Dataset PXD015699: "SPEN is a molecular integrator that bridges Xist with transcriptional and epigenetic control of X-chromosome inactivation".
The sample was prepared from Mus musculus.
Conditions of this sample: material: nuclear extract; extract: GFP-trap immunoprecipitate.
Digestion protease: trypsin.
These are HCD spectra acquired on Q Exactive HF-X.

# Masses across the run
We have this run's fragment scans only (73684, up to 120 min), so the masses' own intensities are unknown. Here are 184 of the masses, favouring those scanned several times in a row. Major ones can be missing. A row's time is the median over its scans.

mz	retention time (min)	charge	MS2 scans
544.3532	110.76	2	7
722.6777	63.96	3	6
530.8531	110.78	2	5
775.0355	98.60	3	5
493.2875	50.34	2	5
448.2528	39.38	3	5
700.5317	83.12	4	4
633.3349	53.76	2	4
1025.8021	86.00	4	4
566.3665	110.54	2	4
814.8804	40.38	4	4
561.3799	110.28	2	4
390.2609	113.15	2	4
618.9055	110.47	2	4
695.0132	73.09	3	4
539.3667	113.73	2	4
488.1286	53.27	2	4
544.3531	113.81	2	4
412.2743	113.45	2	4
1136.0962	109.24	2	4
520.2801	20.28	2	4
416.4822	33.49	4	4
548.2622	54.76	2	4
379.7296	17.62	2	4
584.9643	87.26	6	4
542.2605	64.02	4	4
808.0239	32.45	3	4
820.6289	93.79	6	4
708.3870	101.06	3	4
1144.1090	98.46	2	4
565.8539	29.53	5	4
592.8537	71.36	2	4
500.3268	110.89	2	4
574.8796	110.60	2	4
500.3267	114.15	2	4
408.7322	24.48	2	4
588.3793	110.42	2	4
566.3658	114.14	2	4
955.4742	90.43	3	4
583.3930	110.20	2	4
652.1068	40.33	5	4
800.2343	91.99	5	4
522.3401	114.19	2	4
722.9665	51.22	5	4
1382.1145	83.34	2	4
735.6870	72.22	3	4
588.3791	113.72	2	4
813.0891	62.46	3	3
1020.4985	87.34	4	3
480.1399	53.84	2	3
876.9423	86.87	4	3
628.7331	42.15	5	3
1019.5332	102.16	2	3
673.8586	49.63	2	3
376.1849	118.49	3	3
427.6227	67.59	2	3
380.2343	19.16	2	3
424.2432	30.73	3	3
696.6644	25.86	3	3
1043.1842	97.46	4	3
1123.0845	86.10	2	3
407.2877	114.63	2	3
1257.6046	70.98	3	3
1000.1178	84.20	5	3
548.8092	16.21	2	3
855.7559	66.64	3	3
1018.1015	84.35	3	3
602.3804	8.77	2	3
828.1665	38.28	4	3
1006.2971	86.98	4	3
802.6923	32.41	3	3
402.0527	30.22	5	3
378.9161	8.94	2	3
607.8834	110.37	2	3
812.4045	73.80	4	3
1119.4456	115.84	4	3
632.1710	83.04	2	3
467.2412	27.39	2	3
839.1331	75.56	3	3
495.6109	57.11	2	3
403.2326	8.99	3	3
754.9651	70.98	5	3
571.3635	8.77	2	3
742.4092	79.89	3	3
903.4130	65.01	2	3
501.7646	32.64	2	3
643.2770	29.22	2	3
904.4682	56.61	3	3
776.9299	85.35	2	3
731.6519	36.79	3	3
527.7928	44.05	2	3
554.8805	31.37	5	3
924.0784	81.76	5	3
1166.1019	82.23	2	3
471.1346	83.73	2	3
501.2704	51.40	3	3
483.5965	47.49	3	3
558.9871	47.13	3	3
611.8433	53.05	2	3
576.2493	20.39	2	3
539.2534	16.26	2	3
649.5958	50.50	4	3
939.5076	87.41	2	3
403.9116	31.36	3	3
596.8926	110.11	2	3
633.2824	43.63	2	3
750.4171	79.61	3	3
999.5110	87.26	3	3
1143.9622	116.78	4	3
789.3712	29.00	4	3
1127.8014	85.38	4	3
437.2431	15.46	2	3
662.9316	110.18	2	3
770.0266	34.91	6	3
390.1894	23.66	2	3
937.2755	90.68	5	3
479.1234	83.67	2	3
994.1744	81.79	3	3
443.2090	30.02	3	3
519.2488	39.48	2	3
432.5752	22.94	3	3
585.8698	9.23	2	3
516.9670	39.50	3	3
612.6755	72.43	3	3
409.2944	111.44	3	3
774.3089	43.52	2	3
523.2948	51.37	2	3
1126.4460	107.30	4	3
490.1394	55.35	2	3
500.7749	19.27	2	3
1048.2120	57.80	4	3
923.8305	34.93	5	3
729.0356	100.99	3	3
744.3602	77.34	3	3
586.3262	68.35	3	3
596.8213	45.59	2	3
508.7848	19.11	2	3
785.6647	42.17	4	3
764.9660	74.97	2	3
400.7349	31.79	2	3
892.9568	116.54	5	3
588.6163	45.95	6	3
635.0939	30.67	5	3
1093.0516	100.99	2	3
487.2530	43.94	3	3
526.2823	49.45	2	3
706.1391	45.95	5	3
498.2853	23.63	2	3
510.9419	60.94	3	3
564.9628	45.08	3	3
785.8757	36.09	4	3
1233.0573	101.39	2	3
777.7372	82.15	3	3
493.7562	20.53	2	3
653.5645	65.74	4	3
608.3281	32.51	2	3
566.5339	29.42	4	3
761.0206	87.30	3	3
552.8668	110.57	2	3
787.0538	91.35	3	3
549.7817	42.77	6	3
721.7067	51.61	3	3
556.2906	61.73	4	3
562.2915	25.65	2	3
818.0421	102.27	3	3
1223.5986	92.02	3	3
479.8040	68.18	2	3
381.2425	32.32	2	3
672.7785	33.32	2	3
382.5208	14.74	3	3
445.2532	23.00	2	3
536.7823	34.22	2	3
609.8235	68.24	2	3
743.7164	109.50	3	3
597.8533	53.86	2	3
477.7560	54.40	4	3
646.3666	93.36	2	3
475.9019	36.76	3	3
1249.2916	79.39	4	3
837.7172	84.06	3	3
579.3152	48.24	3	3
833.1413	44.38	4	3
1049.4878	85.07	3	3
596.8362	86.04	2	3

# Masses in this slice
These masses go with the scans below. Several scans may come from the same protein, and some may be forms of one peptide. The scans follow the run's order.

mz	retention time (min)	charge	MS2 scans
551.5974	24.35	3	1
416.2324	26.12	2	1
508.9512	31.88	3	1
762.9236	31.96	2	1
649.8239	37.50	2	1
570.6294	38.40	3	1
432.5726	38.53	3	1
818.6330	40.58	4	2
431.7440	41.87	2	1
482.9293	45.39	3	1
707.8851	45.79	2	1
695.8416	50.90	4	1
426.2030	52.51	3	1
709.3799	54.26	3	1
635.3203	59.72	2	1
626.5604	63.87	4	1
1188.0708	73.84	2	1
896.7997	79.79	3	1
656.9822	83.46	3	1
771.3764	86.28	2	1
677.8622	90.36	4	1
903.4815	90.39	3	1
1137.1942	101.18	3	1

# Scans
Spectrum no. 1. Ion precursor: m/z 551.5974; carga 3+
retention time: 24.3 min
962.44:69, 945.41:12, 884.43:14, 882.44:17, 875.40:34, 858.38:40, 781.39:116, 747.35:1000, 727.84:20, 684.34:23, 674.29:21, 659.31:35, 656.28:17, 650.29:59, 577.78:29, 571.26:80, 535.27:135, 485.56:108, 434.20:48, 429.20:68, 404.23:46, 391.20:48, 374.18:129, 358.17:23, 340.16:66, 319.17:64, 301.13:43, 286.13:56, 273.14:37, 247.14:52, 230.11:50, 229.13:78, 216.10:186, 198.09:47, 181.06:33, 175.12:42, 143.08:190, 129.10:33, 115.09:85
Labelled peaks: y1 175.12; y3 319.17; y4 434.20; y5 571.26; y5^2 286.13; y6 684.34; y7 781.39; y7^2 391.20; y8 882.44; y11^2 577.78; y12^2 659.31; y13^2 727.84; y13^3 485.56
Putative peptide: TPHYGSQTPLHDGSR
Match probability: 0.99
Source protein: Transcription elongation factor SPT5 (Supt5h, O55201)

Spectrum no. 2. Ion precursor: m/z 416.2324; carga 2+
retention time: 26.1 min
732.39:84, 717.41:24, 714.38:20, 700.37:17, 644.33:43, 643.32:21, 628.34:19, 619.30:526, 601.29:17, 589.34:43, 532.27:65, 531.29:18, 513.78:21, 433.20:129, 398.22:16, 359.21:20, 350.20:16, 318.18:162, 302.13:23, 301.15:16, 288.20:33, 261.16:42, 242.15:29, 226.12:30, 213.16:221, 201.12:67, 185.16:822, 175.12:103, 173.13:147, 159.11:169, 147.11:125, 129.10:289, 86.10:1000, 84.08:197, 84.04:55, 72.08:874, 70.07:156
Labelled peaks: y1 147.11; y2 261.16; y3 318.18; y4 433.20; y5 532.27; y6 619.30; y7 732.39; b2 213.16; y1-18 129.10; y3-17 301.15; y6-18 601.29; y7-18 714.38; a2 185.16; internal LS-28 173.13; internal LS 201.12; internal SVD 302.13; imm V 72.08; imm K-17 84.08; imm L/I 86.10
Putative peptide: VLSVDGNK
Match probability: 0.99
Source protein: Transcription elongation factor SPT5 (Supt5h, O55201)

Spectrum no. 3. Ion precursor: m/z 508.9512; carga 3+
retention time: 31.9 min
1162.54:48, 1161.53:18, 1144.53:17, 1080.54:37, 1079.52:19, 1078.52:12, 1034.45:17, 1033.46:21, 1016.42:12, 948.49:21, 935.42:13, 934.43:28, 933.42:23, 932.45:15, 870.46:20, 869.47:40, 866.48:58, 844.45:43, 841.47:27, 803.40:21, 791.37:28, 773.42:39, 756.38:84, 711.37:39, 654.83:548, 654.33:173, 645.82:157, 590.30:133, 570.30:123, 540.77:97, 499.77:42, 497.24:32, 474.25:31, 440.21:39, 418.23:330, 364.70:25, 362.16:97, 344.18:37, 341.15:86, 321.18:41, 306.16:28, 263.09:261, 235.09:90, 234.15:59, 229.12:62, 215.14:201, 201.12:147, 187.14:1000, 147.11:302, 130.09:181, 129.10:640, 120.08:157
Labelled peaks: y1 147.11; y2 234.15; y3 321.18; y4 418.23; y7 773.42; y8 844.45; b8 866.48; y1-18 129.10; y1-17 130.09
Putative peptide: LKPNEVANIQPSSK
Match probability: 0.99
Source protein: PAX-interacting protein 1 (Paxip1, Q6NZQ4)

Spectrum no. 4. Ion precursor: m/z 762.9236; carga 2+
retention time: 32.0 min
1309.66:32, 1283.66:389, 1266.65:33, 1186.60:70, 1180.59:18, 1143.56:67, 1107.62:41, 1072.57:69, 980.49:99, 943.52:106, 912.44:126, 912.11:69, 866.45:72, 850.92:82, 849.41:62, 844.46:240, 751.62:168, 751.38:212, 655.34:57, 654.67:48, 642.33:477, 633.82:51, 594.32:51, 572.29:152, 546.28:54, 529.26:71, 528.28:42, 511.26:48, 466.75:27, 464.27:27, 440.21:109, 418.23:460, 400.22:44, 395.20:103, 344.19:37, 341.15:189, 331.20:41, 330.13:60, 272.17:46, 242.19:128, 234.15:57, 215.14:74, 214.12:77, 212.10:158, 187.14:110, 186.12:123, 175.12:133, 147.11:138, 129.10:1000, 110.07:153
The same neutral mass as scan 3, at another charge and at about the same time. Shared peaks include that scan's y1, y2, y4 and y8.
Labelled peaks: y1 147.11; y2 234.15; y4 418.23; y8 844.46; y9 943.52; y10 1072.57; y11 1186.60; y12 1283.66; y12^2 642.33; b2 242.19; b10 1107.62; y1-18 129.10; y4-18 400.22; y5-18 528.28; y5-17 529.26; y12-17 1266.65; y12-17^2 633.82; b11-17^2 594.32; internal PNE 341.15; internal PNEV 440.21
Putative peptide: LKPNEVANIQPSSK
Match probability: 0.99
Source protein: PAX-interacting protein 1 (Paxip1, Q6NZQ4)

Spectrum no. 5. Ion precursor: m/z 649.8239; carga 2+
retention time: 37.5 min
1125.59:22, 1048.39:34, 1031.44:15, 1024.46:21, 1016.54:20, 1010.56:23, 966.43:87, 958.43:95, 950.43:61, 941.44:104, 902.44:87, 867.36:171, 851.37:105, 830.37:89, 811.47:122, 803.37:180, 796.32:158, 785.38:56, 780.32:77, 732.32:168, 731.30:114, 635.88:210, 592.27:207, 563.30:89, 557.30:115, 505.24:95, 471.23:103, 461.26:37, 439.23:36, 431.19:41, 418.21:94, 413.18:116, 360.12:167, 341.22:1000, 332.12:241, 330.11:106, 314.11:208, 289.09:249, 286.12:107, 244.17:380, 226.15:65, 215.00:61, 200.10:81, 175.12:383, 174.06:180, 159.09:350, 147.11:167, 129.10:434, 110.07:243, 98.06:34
Labelled peaks: y1 147.11; y2 244.17; y3 341.22; y7 811.47; y9 1010.56; y10 1125.59; y10^2 563.30; b1 174.06; b2 289.09; b3 360.12; b6 731.30; b7 830.37; b8 958.43; y1-18 129.10; y2-18 226.15; y8-18^2 461.26; a3 332.12; internal AQ 200.10
Putative peptide: [+42.0106]-MDAQKDVQPPK
Match probability: 0.99
Source protein: DNA-directed RNA polymerases I, II, and III subunit RPABC4 (Polr2k, Q63871)

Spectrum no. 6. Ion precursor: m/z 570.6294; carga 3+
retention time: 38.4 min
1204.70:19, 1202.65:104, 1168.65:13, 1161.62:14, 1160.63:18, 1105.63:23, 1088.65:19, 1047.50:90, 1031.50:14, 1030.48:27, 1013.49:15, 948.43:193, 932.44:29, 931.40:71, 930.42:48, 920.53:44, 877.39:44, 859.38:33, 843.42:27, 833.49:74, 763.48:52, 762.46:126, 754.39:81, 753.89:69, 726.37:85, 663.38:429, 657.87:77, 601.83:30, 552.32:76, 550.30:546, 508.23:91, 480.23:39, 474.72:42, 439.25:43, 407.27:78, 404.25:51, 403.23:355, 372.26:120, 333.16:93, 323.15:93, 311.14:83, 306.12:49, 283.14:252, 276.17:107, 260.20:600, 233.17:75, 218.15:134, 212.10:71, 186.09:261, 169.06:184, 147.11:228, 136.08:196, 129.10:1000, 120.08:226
Labelled peaks: y1 147.11; y2 218.15; y4 403.23; y5 550.30; y6 663.38; y7 762.46; y8 833.49; y12 1202.65; y12^2 601.83; b2 186.09; b5 508.23; b9 877.39; b10 948.43; b10^2 474.72; b11 1047.50; y1-18 129.10; y15-17^2 754.39; b2-17 169.06; b9-18 859.38; b10-18 930.42; b10-17 931.40; b11-17 1030.48; a5 480.23; internal PN 212.10; internal QGH 323.15; internal FGQ 333.16; imm F 120.08
Putative peptide: GQQGHPNASAVLFGQAK
Match probability: 0.99
Source protein: PAX-interacting protein 1 (Paxip1, Q6NZQ4)

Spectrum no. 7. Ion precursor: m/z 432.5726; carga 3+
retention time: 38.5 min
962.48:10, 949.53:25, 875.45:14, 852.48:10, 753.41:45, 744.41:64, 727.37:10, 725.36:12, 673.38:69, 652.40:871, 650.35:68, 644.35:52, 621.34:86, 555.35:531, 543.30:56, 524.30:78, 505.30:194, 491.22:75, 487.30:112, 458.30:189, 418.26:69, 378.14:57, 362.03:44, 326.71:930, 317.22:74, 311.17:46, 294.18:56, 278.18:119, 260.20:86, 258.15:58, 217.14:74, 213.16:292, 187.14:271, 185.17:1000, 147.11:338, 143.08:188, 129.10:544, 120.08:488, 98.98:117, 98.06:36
Labelled peaks: y1 147.11; y2 260.20; y3 317.22; y4 418.26; y5 505.30; y7 753.41; y8 852.48; y9 949.53; b5 543.30; b6 644.35; y1-18 129.10; imm F 120.08
Putative peptide: SMKPVTFSTGIK
Match probability: 0.99
Source protein: CDK-activating kinase assembly factor MAT1 (Mnat1, P51949)

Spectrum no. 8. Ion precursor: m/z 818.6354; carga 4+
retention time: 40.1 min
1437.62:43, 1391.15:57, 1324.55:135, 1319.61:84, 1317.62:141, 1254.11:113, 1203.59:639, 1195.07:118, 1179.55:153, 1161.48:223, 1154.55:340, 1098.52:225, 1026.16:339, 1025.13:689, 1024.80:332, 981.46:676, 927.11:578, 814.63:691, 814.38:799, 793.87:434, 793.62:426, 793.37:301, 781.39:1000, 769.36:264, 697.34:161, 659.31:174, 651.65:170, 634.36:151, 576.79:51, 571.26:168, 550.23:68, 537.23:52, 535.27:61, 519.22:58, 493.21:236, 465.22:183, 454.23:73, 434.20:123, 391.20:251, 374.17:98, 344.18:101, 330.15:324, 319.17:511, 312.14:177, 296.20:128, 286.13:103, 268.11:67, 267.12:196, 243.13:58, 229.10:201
Compared with scan 1, the neutral mass is about 1618.74 Da heavier. Shared peaks include scan 1's y3, y4, y5, y5^2, y7, y7^2 and y12^2. Moved by the same mass, divided by the ion's charge: that scan's y13^3 to 1025.13 (y28^3 here).
Labelled peaks: y3 319.17; y4 434.20; y5 571.26; y5^2 286.13; y7 781.39; y7^2 391.20; y11 1154.55; y12 1317.62; y12^2 659.31; y18^3 651.65; y20^2 1098.52; y22^2 1203.59; y23^2 1254.11; y26^3 927.11; y27^3 981.46; y28^3 1025.13; y29^4 793.37; b3 330.15; b4 493.21; b5 550.23; b12 1319.61; y22-17^2 1195.07; b3-18 312.14; a4 465.22; precursor-17^4 814.38; internal PM 229.10; internal GSQT 374.17; internal PLQD 454.23; y29^4 iso1 793.62; y29^4 iso2 793.87; precursor-17^4 iso1 814.63
Putative peptide: TPMYGSQTPLQDGSRTPHYGSQTPLHDGSR
Match probability: 0.90
Source protein: Transcription elongation factor SPT5 (Supt5h, O55201)

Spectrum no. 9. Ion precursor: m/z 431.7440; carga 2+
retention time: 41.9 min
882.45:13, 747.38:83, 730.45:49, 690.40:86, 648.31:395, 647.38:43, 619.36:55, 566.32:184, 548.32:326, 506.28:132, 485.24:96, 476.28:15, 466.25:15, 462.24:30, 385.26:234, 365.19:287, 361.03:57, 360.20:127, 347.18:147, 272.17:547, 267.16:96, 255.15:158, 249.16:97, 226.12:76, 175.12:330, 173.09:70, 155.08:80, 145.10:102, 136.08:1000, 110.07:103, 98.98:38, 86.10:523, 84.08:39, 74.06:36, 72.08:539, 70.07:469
Labelled peaks: y1 175.12; y4 506.28; y5 619.36; y6 690.40; b2 173.09; b2-18 155.08; b3-18 226.12; a2 145.10; imm T 74.06; imm L/I 86.10
Putative peptide: ATAISLMR
Match probability: 0.98
Source protein: Transcription elongation factor SPT5 (Supt5h, O55201)
Probably mixed in: YGRVGDVYIPR (3+, m/z 432.23): y2 272.17; y3 385.26; y4 548.32; y5 647.38; b6 648.31; b7 747.38

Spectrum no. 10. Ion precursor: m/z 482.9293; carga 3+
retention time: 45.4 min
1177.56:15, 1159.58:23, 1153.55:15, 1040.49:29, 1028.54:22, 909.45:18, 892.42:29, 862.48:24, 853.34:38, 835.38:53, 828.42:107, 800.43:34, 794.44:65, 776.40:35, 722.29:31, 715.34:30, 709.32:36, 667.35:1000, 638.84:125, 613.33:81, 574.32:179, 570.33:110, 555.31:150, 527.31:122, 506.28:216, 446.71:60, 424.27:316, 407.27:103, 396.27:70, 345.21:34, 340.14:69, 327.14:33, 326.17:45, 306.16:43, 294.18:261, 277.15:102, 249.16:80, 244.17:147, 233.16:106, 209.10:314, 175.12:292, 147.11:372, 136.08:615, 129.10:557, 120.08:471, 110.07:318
Labelled peaks: y1 175.12; y2 306.16; y4 506.28; y8 862.48; y10^2 574.32; y11^2 638.84; y12^2 667.35; b8 828.42; b10 1028.54; a8 800.43
Putative peptide: IGEERATAISLMR
Match probability: 0.99
Source protein: Transcription elongation factor SPT5 (Supt5h, O55201)

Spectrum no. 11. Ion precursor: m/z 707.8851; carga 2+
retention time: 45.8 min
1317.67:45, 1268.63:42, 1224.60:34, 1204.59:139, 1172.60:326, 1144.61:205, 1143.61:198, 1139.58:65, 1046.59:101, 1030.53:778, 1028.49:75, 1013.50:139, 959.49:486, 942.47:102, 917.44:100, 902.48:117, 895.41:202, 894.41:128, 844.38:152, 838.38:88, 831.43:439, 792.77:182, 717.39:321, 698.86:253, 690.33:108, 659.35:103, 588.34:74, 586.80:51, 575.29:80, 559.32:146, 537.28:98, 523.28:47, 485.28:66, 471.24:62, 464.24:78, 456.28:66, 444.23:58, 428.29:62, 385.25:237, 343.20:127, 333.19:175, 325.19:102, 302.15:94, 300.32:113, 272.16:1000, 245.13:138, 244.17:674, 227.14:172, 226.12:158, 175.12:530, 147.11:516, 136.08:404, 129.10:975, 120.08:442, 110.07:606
Labelled peaks: y1 175.12; y5 559.32; y7 717.39; y8 831.43; y9 959.49; b3 272.16; b4 385.25; b5 456.28; b11 1030.53; b12 1143.61; y9-17 942.47; y9-18^2 471.24; b11-17 1013.50; a3 244.17; a5 428.29; b12 iso1 1144.61
Putative peptide: SALLAQNGTSSLPR
Match probability: 0.99
Source protein: Pleckstrin homology-like domain family B member 1 (Phldb1, Q6PDH0)

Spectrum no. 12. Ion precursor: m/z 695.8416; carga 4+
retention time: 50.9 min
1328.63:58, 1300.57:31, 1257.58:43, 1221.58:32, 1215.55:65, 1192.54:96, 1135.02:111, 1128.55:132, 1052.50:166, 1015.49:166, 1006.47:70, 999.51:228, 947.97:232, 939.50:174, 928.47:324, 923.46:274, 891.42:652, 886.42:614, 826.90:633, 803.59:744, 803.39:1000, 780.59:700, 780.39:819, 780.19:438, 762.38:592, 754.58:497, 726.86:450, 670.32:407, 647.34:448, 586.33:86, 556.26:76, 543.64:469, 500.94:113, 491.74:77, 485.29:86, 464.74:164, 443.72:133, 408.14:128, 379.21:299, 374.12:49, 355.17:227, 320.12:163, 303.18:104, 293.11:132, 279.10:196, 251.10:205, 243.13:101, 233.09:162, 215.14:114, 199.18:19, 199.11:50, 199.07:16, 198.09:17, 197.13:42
Labelled peaks: y2 303.18; y7^2 491.74; y8^2 556.26; y10^2 670.32; y11^2 726.86; y12^2 762.38; y13^2 826.90; y14^2 891.42; y15^2 947.97; b2 215.14; b7 886.42; b7^2 443.72; b8 999.51; b9 1128.55; b11 1328.63; b2-18 197.13
Putative peptide: LTREQEELEEALEVERQEHEQR
Match probability: 0.90
Source protein: CDK-activating kinase assembly factor MAT1 (Mnat1, P51949)

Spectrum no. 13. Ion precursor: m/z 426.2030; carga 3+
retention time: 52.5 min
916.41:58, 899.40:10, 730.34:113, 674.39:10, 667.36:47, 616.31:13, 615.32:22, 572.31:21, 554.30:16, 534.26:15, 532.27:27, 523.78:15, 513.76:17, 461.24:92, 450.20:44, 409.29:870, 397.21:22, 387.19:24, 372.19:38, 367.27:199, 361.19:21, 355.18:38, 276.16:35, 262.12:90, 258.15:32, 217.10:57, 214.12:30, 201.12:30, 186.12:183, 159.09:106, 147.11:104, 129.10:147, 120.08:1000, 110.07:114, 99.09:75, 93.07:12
Labelled peaks: y1 147.11; y2 276.16; y4 461.24; y5 532.27; y6 615.32; y7 730.34; y8 916.41; b2 262.12; b3 361.19; y1-18 129.10; y2-18 258.15; y3-17 387.19; y8-17 899.40; y8-17^2 450.20; internal NV-28 186.12; internal NV 214.12; imm F 120.08; imm W 159.09
Putative peptide: FNVWDT[-18.0106]AGQEK
Match probability: 0.65
Competing matches: FNVWD[-18.0106]TAGQEK, 0.25
Source protein: GTP-binding nuclear protein Ran (Ran, P62827) (or a close relative)

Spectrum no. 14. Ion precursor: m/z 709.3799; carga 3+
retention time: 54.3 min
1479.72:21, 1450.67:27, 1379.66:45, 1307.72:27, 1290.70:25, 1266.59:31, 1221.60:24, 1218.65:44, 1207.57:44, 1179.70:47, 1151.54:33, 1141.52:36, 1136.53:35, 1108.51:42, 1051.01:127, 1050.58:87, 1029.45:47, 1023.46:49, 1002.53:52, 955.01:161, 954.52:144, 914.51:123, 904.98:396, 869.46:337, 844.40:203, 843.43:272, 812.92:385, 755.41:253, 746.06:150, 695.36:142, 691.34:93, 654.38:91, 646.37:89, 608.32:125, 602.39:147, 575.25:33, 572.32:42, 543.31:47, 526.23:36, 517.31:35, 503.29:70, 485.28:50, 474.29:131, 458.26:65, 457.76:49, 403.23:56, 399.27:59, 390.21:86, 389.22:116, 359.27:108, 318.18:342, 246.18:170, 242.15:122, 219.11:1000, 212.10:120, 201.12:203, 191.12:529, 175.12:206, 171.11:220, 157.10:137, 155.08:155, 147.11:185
Labelled peaks: y1 147.11; y2 246.18; y3 359.27; y4 474.29; y5 602.39; y11^2 654.38; y13^2 755.41; y14^2 812.92; y15^2 869.46; y16^2 904.98; y17^2 954.52; b2 219.11; b3 318.18; b4 389.22; a2 191.12; internal AV 171.11; internal AVA 242.15
Putative peptide: FAVALDSDQNNIHVKDIVK
Match probability: 0.99
Source protein: Transcription elongation factor SPT5 (Supt5h, O55201)

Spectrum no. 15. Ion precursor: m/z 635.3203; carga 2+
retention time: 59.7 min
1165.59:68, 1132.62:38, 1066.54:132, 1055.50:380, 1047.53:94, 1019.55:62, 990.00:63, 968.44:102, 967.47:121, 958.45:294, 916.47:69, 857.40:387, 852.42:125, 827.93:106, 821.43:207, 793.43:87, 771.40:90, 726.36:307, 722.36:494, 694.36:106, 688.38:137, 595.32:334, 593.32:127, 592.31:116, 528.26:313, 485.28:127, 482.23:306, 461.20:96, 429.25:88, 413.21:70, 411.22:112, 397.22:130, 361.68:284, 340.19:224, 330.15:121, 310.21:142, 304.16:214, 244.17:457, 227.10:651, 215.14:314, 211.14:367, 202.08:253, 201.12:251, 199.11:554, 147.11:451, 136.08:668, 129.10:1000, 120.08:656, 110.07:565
Labelled peaks: y4 482.23; y5 595.32; y6 726.36; y7 857.40; y8 958.45; y9 1055.50; y9^2 528.26; b2 215.14; internal PTM 330.15; imm Y 136.08
Putative peptide: LTPTMMLYSGR
Match probability: 0.99
Source protein: Branched-chain alpha-ketoacid dehydrogenase kinase (Bckdk, O55028)

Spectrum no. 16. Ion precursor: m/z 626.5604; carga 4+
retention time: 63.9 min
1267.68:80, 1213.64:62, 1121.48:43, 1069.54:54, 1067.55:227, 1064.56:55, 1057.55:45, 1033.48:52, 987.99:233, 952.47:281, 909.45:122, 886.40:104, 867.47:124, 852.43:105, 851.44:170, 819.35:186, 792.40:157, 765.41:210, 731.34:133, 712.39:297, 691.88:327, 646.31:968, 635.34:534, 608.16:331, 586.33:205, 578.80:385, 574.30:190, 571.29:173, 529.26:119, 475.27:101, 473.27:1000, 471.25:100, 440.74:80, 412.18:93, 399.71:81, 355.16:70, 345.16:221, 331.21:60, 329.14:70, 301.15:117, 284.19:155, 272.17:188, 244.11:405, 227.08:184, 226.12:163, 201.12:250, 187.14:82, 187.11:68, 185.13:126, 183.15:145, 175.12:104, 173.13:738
Labelled peaks: y7^2 440.74; y9^2 578.80; y10^2 635.34; y11^2 691.88; y12^2 765.41; y14^2 851.44; y16^2 952.47; y17^2 987.99; b2 201.12; b6 529.26; b12 1121.48; b5-18 412.18; a2 173.13; internal GGDV 329.14
Putative peptide: SLGGDVASDGDFLIFEGNRYSRK
Match probability: 0.90
Source protein: Transcription elongation factor SPT5 (Supt5h, O55201)

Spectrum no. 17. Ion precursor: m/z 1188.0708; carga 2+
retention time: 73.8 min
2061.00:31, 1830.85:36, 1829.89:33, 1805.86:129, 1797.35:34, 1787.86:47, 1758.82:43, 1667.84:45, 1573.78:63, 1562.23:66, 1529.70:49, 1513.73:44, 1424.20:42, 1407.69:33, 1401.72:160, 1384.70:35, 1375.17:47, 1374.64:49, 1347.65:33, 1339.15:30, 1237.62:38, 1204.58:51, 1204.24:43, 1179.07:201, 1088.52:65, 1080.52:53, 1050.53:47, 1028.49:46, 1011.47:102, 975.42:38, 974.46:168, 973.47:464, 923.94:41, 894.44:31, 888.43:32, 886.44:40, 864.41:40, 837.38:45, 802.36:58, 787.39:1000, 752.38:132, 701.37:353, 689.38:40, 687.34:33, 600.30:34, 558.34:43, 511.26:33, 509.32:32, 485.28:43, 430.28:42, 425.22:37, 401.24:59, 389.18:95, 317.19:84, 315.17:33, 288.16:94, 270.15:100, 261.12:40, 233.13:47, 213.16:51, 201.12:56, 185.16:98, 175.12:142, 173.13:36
Against scan 16, the neutral mass is about 128.09 Da lighter. Recurring here: that scan's b2. Moved by the same mass, divided by the ion's charge: that scan's y12^2 to 701.37 (y11^2 here), y14^2 to 787.39 (y13^2 here), y16^2 to 888.43 (y15^2 here), y17^2 to 923.94 (y16^2 here).
Labelled peaks: y1 175.12; y3 425.22; y6 752.38; y8 1028.49; y11 1401.72; y11^2 701.37; y13 1573.78; y13^2 787.39; y15^2 888.43; y16^2 923.94; y17^2 973.47; b2 201.12; b4 315.17; b7 600.30; b9 802.36; b14 1347.65; y8-17 1011.47; y10-17 1237.62; y11-17 1384.70; y15-17 1758.82; b6-18 511.26; a2 173.13; precursor-18^2 1179.07
Putative peptide: SLGGDVASDGDFLIFEGNRYSR
Match probability: 0.99
Source protein: Transcription elongation factor SPT5 (Supt5h, O55201)

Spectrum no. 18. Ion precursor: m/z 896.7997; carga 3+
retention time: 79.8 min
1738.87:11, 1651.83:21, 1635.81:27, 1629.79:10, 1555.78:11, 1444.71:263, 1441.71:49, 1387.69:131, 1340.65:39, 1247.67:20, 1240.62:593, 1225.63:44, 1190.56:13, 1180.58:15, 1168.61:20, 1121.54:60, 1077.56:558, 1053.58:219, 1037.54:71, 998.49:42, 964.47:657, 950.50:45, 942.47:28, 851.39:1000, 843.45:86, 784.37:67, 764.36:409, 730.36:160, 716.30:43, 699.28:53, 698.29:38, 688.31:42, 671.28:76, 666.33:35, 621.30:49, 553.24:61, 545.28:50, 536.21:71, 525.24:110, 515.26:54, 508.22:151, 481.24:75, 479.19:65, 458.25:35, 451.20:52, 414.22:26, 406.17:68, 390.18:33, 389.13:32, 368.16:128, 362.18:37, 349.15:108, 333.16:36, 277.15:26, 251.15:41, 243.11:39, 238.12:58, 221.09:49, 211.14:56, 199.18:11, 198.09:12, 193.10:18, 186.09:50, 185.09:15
Labelled peaks: y3 458.25; y4 545.28; y6 730.36; y7 843.45; y9 1053.58; y10 1168.61; y11 1225.63; y12 1340.65; y13 1441.71; y15 1651.83; y16 1738.87; b2 251.15; b3 414.22; b4 515.26; b8 950.50; b9 1037.54; b11 1247.67; b15 1635.81
Putative peptide: LHYTPPLQSPITDGDPLLGQSPWR
Match probability: 0.99
Source protein: Protein lin-9 homolog (Lin9, Q8C735)

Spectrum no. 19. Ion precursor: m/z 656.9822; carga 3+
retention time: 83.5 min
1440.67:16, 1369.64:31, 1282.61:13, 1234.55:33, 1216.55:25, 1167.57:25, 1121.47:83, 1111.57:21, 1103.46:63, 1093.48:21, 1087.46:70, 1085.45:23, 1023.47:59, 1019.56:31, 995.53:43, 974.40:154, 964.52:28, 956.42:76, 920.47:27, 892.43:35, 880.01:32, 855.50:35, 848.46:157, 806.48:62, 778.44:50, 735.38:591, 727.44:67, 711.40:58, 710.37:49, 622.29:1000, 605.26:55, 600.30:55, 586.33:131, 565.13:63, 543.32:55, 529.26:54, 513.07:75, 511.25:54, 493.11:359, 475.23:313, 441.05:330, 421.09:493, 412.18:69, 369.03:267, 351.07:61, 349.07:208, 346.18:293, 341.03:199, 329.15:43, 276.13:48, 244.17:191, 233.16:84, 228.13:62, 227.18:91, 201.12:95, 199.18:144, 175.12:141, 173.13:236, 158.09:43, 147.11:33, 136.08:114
Against scan 17, this peptide measures about 406.20 Da lighter. Recurring here: that scan's b2, b7 and y1. Shifted by that mass: scan 17's y6 to 346.18 (y3 here), y8 to 622.29 (y5 here), y11 to 995.53 (y8 here), y13 to 1167.57 (y10 here).
Labelled peaks: y1 175.12; y3 346.18; y4 475.23; y5 622.29; y6 735.38; y7 848.46; y8 995.53; y10 1167.57; y11 1282.61; y12 1369.64; y13 1440.67; b2 201.12; b6 529.26; b7 600.30; b11 974.40; b12 1121.47; b13 1234.55; y1-17 158.09; y3-17 329.15; y5-17 605.26; b5-18 412.18; b6-18 511.25; b12-18 1103.46; b13-18 1216.55; a2 173.13; a12 1093.48; internal LI-28 199.18; internal LI 227.18; internal LGG 228.13
Putative peptide: SLGGDVASDGDFLIFEGNR
Match probability: 0.99
Source protein: Transcription elongation factor SPT5 (Supt5h, O55201)

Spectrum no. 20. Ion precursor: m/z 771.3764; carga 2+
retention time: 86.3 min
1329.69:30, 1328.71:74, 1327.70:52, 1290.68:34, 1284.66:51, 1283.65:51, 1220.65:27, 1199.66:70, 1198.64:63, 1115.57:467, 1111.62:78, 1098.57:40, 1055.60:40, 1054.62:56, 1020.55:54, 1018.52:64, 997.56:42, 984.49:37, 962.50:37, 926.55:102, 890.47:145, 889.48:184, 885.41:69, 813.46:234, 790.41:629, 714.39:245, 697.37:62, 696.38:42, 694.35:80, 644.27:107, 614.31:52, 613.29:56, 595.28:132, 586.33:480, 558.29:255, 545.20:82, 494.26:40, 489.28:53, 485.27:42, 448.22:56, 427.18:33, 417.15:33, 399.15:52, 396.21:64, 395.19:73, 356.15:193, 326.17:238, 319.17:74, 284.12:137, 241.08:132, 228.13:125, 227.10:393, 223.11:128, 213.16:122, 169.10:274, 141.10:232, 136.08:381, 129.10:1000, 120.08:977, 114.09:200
Labelled peaks: y6 790.41; y7 889.48; y8 1018.52; y9 1115.57; y9^2 558.29; y11 1283.65; b3 356.15; b4 427.18; b2-18 241.08; internal PEV 326.17; internal EPAP 395.19; internal PAPEV 494.26; imm F 120.08; y11 iso1 1284.66
Putative peptide: [+42.0106]-SEPAPEVPEELFR
Match probability: 0.99
Source protein: PAX-interacting protein 1 (Paxip1, Q6NZQ4)

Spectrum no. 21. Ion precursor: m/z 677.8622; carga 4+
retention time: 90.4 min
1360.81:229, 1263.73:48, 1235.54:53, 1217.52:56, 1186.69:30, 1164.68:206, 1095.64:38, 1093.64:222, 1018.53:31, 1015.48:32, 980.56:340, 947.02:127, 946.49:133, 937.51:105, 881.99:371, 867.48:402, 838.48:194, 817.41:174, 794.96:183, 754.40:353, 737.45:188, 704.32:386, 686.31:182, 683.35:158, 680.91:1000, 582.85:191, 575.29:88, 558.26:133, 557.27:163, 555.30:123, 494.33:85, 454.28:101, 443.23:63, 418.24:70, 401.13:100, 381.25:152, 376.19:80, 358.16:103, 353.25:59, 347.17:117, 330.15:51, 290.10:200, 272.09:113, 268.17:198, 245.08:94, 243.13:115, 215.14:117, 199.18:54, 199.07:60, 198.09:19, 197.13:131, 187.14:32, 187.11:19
Labelled peaks: y3 418.24; y4 555.30; y5 683.35; y6 754.40; y7 867.48; y8 980.56; y9 1093.64; y10 1164.68; y10^2 582.85; y12 1360.81; y12^2 680.91; y12^3 454.28; y13^2 737.45; y14^2 794.96; y15^2 838.48; y16^2 881.99; b3 347.17; b5 575.29; b6 704.32; b7 817.41; b11 1235.54; y17-18^2 937.51; b3-17 330.15; b4-17 443.23; b5-18 557.27; b5-17 558.26; b6-18 686.31; b9-18 1015.48; b11-18 1217.52; internal PV 197.13; internal EL-28 215.14; internal EL 243.13; internal DE 245.08; internal PVA 268.17; internal SSD-18 272.09; internal SSD 290.10; internal LDE 358.16; internal FLD 376.19; internal LPVA 381.25; internal PVALL 494.33
Putative peptide: QAFLDELESSDLPVALLLAQHKDR
Match probability: 0.99
Source protein: CDK-activating kinase assembly factor MAT1 (Mnat1, P51949)

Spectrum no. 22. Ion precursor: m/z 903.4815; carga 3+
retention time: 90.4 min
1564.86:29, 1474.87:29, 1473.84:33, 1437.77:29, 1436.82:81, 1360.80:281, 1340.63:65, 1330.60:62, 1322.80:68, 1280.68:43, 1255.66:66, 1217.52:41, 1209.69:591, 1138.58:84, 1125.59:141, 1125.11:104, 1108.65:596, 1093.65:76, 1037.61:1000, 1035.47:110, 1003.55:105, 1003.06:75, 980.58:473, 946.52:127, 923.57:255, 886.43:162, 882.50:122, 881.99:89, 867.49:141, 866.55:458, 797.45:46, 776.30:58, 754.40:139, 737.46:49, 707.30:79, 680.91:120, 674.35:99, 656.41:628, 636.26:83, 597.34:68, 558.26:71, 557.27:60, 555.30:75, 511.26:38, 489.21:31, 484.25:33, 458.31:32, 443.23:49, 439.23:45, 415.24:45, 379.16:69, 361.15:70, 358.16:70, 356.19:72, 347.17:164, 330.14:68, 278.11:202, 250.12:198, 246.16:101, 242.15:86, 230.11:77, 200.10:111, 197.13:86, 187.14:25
The same neutral mass as scan 21, in a different charge state and at about the same time. Shared peaks include scan 21's y6, y7, y8, y9, y12, y12^2, y13^2 and y16^2.
Labelled peaks: y4 555.30; y6 754.40; y7 867.49; y8 980.58; y9 1093.65; y12 1360.80; y12^2 680.91; y13^2 737.46; y16^2 881.99; y17^2 946.52; y18^2 1003.06; y20^2 1125.11; b2 200.10; b3 347.17; b3-17 330.14; b4-17 443.23; b5-18 557.27; b5-17 558.26; b11-18 1217.52; b12-18 1330.60; internal LDE 358.16; y16^2 iso1 882.50
Putative peptide: QAFLDELESSDLPVALLLAQHKDR
Match probability: 0.99
Source protein: CDK-activating kinase assembly factor MAT1 (Mnat1, P51949)

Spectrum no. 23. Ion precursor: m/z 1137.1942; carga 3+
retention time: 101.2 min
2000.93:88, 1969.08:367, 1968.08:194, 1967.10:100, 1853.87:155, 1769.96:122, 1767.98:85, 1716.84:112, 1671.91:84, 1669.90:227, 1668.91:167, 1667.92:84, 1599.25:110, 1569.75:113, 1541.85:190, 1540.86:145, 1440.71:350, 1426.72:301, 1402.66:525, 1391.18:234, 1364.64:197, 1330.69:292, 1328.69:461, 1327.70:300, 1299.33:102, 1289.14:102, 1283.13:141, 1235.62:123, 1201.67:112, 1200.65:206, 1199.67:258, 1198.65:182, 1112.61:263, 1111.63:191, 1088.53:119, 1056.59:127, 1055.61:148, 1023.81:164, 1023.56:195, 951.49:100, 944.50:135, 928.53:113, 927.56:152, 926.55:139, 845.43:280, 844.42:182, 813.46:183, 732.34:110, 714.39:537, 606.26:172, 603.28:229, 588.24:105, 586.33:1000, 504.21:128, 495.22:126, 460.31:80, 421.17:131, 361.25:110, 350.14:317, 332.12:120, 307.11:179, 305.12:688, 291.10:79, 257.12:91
Labelled peaks: y3 361.25; y4 460.31; y12 1440.71; y13 1569.75; y14 1716.84; y15 1853.87; y16 2000.93; y23^2 1402.66; b3 350.14; b4 421.17; b6 606.26; b3-18 332.12; b6-18 588.24
Putative peptide: FSDAGQPMSFVLEFHFEPNDYFTNEVLTK
Match probability: 0.90
Source protein: Nucleosome assembly protein 1-like 1 (Nap1l1, P28656)

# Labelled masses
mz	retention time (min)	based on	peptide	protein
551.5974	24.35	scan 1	TPHYGSQTPLHDGSR	Supt5h
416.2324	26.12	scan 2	VLSVDGNK	Supt5h
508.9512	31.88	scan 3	LKPNEVANIQPSSK	Paxip1
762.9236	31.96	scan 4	LKPNEVANIQPSSK	Paxip1
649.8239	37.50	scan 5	[+42.0106]-MDAQKDVQPPK	Polr2k
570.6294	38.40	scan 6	GQQGHPNASAVLFGQAK	Paxip1
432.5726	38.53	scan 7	SMKPVTFSTGIK	Mnat1
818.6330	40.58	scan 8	TPMYGSQTPLQDGSRTPHYGSQTPLHDGSR	Supt5h
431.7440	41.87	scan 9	ATAISLMR	Supt5h
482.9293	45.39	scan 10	IGEERATAISLMR	Supt5h
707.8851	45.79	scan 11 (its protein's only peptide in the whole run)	SALLAQNGTSSLPR	Phldb1 (rests on one peptide)
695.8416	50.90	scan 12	LTREQEELEEALEVERQEHEQR	Mnat1
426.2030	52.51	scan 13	FNVWDT[-18.0106]AGQEK (site uncertain)	Ran (or a close relative)
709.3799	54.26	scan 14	FAVALDSDQNNIHVKDIVK	Supt5h
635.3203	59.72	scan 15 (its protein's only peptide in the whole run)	LTPTMMLYSGR	Bckdk (rests on one peptide)
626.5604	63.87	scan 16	SLGGDVASDGDFLIFEGNRYSRK	Supt5h
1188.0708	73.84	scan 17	SLGGDVASDGDFLIFEGNRYSR	Supt5h
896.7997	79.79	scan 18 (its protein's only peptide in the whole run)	LHYTPPLQSPITDGDPLLGQSPWR	Lin9 (rests on one peptide)
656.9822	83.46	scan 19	SLGGDVASDGDFLIFEGNR	Supt5h
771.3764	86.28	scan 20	[+42.0106]-SEPAPEVPEELFR	Paxip1
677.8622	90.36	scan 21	QAFLDELESSDLPVALLLAQHKDR	Mnat1
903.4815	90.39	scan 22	QAFLDELESSDLPVALLLAQHKDR	Mnat1
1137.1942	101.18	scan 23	FSDAGQPMSFVLEFHFEPNDYFTNEVLTK	Nap1l1

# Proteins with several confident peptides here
- Scans 1, 2, 8, 9, 10, 14, 16, 17 and 19: 9 peptides of Transcription elongation factor SPT5 (Supt5h, O55201). These scans cover residues 184-196, 345-367, 438-445, 581-599 and 778-807 of its 1082 residues.
- Scans 3, 4, 6 and 20: 3 peptides of PAX-interacting protein 1 (Paxip1, Q6NZQ4). These scans cover residues 2-14, 372-388 and 821-834 of its 1056 residues.
- Scans 7, 12, 21 and 22: 3 peptides of CDK-activating kinase assembly factor MAT1 (Mnat1, P51949). These scans cover residues 140-161, 181-204 and 217-228 of its 309 residues.